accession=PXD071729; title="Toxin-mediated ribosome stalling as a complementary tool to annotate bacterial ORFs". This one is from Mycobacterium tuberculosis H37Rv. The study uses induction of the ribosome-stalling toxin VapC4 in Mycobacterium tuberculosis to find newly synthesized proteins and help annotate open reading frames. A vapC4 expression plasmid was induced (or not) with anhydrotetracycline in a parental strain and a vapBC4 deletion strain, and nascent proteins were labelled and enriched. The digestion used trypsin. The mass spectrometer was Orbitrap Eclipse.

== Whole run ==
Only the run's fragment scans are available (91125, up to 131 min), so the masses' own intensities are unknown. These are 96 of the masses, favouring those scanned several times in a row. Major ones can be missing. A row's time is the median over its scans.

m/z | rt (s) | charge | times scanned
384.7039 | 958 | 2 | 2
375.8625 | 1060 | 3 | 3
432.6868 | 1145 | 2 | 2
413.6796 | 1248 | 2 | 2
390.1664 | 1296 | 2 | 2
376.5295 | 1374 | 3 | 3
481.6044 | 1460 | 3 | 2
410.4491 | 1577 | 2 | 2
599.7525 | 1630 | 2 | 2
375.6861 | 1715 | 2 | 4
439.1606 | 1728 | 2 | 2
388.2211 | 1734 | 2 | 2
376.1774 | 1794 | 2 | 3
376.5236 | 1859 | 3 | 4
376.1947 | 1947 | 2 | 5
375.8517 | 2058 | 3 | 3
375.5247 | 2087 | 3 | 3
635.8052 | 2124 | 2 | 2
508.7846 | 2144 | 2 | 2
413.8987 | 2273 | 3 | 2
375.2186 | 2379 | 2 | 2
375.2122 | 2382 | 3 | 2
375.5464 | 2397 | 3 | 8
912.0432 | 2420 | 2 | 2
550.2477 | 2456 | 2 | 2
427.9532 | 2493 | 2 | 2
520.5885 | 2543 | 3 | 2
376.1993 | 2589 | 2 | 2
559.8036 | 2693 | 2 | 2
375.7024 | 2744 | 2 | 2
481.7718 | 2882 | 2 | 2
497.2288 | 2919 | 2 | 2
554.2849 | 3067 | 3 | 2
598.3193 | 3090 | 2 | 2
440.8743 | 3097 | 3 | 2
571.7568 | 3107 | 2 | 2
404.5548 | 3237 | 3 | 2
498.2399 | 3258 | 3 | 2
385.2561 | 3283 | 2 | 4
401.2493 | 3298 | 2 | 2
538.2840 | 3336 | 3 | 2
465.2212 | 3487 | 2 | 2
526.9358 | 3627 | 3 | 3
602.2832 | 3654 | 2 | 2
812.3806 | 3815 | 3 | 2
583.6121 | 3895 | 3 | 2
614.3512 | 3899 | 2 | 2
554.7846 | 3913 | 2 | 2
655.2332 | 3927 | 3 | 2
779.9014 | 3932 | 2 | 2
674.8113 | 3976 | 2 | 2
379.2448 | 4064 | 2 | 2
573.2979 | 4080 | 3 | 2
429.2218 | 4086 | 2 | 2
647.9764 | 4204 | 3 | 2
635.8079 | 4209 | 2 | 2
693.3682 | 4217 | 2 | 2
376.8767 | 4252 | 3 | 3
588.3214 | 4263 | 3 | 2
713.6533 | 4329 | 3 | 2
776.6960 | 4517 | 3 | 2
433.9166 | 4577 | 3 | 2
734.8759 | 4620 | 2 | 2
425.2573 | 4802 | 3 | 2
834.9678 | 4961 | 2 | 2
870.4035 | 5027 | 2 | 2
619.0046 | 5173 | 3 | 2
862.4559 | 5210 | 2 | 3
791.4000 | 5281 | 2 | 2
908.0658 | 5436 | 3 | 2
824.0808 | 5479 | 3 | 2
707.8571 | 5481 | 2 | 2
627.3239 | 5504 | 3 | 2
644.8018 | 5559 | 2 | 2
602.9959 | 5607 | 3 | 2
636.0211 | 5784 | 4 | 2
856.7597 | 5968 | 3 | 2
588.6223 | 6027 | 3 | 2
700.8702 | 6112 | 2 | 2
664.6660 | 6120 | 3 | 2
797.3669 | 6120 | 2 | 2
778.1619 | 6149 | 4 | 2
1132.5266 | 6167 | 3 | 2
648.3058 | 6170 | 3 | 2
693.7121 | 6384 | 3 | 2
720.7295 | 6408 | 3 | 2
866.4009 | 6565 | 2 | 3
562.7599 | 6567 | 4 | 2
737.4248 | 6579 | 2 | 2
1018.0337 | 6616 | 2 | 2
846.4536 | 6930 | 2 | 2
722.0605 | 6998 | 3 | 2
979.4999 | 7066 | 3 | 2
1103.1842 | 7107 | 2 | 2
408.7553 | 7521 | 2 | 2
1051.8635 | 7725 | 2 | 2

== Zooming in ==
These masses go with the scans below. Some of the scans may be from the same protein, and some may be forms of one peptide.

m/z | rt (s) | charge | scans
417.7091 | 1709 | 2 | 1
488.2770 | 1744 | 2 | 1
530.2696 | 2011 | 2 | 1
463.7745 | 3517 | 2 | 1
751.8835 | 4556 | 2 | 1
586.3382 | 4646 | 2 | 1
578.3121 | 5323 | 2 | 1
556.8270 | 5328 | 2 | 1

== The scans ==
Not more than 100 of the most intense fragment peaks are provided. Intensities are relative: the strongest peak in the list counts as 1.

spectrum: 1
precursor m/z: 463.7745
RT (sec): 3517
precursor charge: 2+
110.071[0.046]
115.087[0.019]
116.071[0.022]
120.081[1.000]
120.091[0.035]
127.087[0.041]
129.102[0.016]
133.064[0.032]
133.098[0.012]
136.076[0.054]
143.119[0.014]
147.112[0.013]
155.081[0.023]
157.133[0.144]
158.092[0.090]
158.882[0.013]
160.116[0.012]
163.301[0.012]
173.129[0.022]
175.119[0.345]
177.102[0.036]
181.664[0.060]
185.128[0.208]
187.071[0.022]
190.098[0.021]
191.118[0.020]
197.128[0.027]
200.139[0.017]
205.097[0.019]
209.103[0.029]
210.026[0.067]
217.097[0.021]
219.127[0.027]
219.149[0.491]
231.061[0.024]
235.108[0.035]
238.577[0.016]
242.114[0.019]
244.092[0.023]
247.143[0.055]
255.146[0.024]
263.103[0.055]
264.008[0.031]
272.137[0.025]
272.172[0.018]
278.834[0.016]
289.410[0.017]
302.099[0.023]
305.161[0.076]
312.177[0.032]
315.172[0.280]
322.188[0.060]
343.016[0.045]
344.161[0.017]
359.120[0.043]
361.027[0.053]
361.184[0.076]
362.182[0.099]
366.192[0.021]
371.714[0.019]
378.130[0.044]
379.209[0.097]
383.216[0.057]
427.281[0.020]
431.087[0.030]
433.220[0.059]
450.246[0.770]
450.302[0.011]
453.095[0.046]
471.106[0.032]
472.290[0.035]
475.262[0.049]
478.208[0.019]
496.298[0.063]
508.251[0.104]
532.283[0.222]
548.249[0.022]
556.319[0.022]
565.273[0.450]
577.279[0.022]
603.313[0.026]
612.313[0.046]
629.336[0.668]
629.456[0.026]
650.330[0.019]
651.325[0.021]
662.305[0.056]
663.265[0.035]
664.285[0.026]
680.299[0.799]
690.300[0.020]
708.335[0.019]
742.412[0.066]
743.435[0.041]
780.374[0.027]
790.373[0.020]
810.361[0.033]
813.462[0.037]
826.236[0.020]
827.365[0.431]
Peak annotations: y1 +R (175.119), y4 +SVN (475.262), y5 +G (532.283), y6 +P (629.336), y6^2 (315.172), y7^2 +L (371.714), y8 +A (813.462), b2 +LA (185.128), y1-NH3 (158.092), y2-NH3 (272.137), y6-NH3 (612.313), a2 (157.133), internal PGS (242.114)
Interpretation: LALPGSVNR
Match confidence: 99%
Protein: Lipid II isoglutaminyl synthase (glutamine-hydrolyzing) subunit MurT (murT, I6Y4C7)
Likely co-fragmented peptide: VFDDAGFR (2+, m/z 463.72): b2 (247.143), y2 (322.188), y3 (379.209), y4 (450.246), y5 (565.273), y6 (680.299), y7 (827.365)

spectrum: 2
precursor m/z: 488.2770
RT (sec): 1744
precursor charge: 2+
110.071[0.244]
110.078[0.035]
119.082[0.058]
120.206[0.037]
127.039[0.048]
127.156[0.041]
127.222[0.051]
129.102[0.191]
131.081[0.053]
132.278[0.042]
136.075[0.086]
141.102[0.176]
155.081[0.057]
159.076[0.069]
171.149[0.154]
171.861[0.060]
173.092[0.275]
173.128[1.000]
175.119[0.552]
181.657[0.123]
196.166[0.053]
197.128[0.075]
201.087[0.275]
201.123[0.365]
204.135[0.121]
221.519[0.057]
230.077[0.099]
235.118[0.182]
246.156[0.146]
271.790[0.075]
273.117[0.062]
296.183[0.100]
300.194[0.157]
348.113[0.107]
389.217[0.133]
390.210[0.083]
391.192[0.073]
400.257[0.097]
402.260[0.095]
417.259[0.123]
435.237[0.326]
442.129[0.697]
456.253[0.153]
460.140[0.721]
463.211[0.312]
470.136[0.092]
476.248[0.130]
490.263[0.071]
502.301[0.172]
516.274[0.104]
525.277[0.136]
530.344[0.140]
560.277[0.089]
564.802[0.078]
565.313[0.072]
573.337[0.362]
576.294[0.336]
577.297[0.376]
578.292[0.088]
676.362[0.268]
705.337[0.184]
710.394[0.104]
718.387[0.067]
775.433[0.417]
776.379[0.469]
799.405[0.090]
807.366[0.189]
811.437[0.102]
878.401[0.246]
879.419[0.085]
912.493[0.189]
Peak annotations: y2 +GK (204.135), y5 +GTN (476.248), y6 +T (577.297), y7 +V (676.362), y8 +V (775.433), b2 +TV (201.123), b3 +V (300.194), y1-H2O (129.102), b9-H2O (811.437), a2 (173.128)
Interpretation: TVVVTGTNGK
Match confidence: 99%
Protein: Lipid II isoglutaminyl synthase (glutamine-hydrolyzing) subunit MurT (murT, I6Y4C7)
Likely co-fragmented peptide: GGDSPHTTHALVDR (3+, m/z 488.24): y1 (175.119), b3 (230.077), y3 (389.217), y4 (502.301), y5 (573.337), y6 (710.394), y8 (912.493)

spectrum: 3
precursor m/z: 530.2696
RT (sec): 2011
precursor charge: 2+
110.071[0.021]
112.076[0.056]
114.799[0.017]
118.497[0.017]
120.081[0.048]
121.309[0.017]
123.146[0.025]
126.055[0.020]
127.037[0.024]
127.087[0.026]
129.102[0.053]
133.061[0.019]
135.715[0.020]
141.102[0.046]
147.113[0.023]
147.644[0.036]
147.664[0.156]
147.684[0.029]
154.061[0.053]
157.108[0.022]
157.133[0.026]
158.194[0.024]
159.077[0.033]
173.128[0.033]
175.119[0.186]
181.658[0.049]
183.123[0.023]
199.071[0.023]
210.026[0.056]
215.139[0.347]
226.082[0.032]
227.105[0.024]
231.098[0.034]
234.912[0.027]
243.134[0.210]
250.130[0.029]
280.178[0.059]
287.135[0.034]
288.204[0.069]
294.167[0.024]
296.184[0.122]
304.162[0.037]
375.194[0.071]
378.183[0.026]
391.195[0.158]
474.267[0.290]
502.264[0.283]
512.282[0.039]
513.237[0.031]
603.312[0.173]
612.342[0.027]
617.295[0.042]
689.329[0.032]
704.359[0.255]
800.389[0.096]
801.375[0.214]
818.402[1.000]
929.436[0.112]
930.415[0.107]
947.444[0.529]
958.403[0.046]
Peak annotations: no assignments
Interpretation: no reliable match
Some peaks fit a peptide that may have been co-isolated: IENTEGIER (2+, m/z 530.77): y1 (175.119), b2 (243.134), y2 (304.162), y4 (474.267), y5 (603.312), y6 (704.359), y7 (818.402), y8 (947.444)

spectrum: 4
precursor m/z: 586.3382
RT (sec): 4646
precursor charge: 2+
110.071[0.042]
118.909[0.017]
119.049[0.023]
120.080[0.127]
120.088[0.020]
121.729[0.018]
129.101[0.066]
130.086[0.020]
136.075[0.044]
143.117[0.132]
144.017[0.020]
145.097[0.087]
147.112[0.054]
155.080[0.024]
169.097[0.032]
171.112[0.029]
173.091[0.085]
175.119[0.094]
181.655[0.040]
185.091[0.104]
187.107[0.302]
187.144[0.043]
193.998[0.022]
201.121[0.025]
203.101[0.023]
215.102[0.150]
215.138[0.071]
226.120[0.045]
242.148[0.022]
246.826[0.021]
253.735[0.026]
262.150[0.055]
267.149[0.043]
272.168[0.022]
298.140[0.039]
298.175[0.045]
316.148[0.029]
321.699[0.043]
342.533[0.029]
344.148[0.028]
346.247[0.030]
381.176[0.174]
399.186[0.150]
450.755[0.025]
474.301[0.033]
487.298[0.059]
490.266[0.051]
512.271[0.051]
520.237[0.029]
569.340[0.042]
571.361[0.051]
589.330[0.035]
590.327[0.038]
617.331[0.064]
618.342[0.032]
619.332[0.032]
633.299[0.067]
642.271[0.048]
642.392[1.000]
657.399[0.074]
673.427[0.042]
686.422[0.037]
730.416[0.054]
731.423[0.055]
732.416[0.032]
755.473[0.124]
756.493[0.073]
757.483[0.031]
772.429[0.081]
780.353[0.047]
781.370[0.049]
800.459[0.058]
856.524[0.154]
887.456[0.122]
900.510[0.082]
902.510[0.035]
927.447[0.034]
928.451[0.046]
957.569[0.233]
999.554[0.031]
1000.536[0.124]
Peak annotations: y1 +R (175.119), y2 +S (262.150), y4 +VI (474.301), y6 +PA (642.392), y6^2 (321.699), y7 +L (755.473), y8 +T (856.524), y9 +T (957.569), b2 +DV (215.102), b3 +T (316.148), b3-H2O (298.140), b4-H2O (399.186), b5-H2O (512.271), a2 (187.107), internal AV-CO (143.117), internal PA (169.097), internal AV (171.112), internal TT-H2O (185.091), internal TL-CO (187.144), internal VT (201.121), internal TT (203.101), internal TL (215.138)
Interpretation: DVTTLPAVISR
Match confidence: 99%
Protein: Putative aminoglycoside phosphotransferase (Rv3168, P9WI99)

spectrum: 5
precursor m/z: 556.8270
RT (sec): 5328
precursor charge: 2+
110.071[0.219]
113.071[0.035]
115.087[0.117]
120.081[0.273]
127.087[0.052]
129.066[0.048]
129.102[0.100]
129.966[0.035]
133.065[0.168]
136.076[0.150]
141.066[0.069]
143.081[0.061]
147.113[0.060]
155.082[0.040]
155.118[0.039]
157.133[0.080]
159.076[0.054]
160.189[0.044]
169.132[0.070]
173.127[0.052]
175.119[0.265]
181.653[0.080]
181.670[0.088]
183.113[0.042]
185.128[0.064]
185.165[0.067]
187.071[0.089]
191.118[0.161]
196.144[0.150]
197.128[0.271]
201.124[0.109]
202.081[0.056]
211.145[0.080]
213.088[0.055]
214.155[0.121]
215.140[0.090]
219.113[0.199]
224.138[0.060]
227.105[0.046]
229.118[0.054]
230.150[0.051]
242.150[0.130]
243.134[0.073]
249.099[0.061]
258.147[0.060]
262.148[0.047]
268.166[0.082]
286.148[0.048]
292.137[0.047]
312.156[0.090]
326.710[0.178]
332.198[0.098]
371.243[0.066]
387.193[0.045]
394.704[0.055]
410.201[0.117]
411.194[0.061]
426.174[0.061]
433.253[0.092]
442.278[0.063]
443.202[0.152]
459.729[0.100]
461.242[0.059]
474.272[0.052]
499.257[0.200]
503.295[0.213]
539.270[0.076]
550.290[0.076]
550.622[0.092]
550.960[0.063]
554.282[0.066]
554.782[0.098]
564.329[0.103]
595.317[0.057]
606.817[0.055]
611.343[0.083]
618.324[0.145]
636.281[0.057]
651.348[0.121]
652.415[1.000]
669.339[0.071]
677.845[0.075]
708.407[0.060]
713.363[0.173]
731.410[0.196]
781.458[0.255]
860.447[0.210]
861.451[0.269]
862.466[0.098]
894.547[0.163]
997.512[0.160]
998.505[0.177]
Peak annotations: y1 +R (175.119), y3 +PV (371.243), y4 +A (442.278), y6 +PL (652.415), y6^2 (326.710), y7 +E (781.458), y8 +I (894.547), b2 +FA (219.113), b3 +I (332.198), b4 +E (461.242), a2 (191.118), internal APV (268.166), imm. F (120.081)
Interpretation: FAIEPLAPVR
Match confidence: 99%
Protein: Ribonuclease VapC15 (vapC15, P9WF97)
Likely co-fragmented peptide: QLADLQHELDSLQR (3+, m/z 555.96): b2 (242.150), y4 (503.295), y5 (618.324), y6 (731.410), y7 (860.447), y8 (997.512)

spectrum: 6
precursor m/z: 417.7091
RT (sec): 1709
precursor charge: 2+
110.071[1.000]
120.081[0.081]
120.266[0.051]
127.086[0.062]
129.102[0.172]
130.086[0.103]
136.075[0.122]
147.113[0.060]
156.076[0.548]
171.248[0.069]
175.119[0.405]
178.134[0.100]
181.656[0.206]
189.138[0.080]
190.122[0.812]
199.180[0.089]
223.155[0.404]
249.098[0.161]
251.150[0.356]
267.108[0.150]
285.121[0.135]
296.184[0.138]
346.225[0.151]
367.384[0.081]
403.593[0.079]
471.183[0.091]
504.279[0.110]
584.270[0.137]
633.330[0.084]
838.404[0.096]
Peak annotations: y1 +H (156.076), y2 +E (285.121), y4 +GE (471.183), y5 +L (584.270), b2 +HL (251.150), y2-H2O (267.108), b3-H2O (346.225), a2 (223.155), imm. H (110.071)
Interpretation: HLLGEEH
Match confidence: 95%
Protein: Putative aminoglycoside phosphotransferase (Rv3168, P9WI99)

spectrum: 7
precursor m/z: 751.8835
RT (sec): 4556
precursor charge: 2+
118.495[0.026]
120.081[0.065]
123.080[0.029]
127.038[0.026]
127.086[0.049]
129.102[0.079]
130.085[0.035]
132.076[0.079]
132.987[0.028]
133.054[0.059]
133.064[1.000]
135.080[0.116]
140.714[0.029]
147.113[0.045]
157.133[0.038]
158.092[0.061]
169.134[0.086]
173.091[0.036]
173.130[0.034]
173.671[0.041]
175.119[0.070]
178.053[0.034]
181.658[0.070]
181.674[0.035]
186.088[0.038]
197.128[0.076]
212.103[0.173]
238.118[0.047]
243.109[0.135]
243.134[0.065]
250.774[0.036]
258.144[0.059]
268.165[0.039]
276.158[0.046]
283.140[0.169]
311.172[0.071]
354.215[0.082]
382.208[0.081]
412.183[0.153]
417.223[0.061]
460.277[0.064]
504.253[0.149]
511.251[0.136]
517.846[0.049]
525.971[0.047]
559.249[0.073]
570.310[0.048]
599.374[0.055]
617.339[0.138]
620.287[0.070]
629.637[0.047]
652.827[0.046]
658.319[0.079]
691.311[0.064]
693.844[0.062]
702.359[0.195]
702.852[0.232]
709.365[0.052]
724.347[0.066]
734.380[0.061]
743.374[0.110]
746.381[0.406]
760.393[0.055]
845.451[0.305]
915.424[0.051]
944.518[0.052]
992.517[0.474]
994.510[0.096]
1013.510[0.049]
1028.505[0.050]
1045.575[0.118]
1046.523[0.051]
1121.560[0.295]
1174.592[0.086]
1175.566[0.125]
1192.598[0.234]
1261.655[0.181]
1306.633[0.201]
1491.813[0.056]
Peak annotations: y1 +R (175.119), y4 +NAG (417.223), y5 +S (504.253), y6 +L (617.339), y7 +E (746.381), y8 +V (845.451), y9 +F (992.517), y10 +E (1121.560), y11 +A (1192.598), y12 +N (1306.633), y13^2 +P (702.359), b2 +VP (197.128), b3 +N (311.172), b4 +A (382.208), b5 +E (511.251), b6 +F (658.319), y1-NH3 (158.092), y11-H2O (1174.592), y11-NH3 (1175.566), y13-NH3^2 (693.844), a2 (169.134), a4 (354.215), precursor-NH3^2 (743.374), internal NA (186.088), internal PN (212.103), internal NAG (243.109), internal EL (243.134), internal PNA (283.140), internal PNAE (412.183), internal PNAEF (559.249), imm. F (120.081)
Interpretation: VPNAEFVELSNAGR
Match confidence: 99%
Protein: Possible peroxidase BpoB (Non-haem peroxidase) (bpoB, O06575)

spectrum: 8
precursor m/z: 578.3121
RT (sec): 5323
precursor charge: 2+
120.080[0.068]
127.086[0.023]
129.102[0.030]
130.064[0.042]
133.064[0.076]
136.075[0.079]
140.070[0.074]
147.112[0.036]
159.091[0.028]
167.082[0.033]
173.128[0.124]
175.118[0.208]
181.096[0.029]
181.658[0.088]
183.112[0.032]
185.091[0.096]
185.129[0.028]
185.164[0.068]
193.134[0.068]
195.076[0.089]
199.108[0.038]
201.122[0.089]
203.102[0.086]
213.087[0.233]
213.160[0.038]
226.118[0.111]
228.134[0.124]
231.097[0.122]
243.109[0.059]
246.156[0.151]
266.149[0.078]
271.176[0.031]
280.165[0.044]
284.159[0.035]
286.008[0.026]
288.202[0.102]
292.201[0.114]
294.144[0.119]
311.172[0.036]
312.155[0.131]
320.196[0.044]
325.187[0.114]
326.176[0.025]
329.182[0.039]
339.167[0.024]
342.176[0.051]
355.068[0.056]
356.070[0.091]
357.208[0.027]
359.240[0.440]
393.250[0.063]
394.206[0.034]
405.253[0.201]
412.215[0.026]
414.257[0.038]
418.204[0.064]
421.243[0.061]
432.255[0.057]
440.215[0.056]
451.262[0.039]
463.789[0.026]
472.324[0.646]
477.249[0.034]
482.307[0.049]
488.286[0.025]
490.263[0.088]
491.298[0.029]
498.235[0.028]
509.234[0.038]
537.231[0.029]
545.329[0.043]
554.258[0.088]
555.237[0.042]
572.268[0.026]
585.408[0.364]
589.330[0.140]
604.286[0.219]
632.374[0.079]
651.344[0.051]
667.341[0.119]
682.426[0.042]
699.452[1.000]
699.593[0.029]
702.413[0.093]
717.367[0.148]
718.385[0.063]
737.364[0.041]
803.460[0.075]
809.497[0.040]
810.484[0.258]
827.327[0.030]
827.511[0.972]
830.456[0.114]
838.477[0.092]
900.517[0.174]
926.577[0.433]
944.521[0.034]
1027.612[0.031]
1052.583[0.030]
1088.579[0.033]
Peak annotations: y1 +R (175.118), y2 +A (246.156), y4 +GD (418.204), y5 +W (604.286), y6 +L (717.367), y7 +L (830.456), b3 +EPV (326.176), b4-H2O (421.243), a2 (199.108), imm. W (159.091)
Interpretation: EPVLLWGDAR
Match confidence: 90%
Protein: Putative aminoglycoside phosphotransferase (Rv3168, P9WI99)
Likely co-fragmented peptide: ETVQNILALR (2+, m/z 578.84): b2 (231.097), y2 (288.202), y3 (359.240), y4 (472.324), b5 (572.268), y5 (585.408), y6 (699.452), y7 (827.511), y8 (926.577)

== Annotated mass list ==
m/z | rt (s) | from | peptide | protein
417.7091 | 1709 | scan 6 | HLLGEEH | Rv3168
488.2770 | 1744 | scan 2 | TVVVTGTNGK | murT
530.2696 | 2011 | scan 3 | unlabelled | -
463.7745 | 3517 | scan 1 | LALPGSVNR | murT
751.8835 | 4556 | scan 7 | VPNAEFVELSNAGR | bpoB
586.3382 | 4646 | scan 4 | DVTTLPAVISR | Rv3168
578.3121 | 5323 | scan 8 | EPVLLWGDAR | Rv3168
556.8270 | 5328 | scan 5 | FAIEPLAPVR | vapC15

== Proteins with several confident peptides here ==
- Scans 1 and 2: 2 peptides of Lipid II isoglutaminyl synthase (glutamine-hydrolyzing) subunit MurT (murT, I6Y4C7). These scans cover residues 53-62 and 247-255 of its 413 residues.
- Scans 4, 6 and 8: 3 peptides of Putative aminoglycoside phosphotransferase (Rv3168, P9WI99). These scans cover residues 19-29, 242-251 and 372-378 of its 378 residues.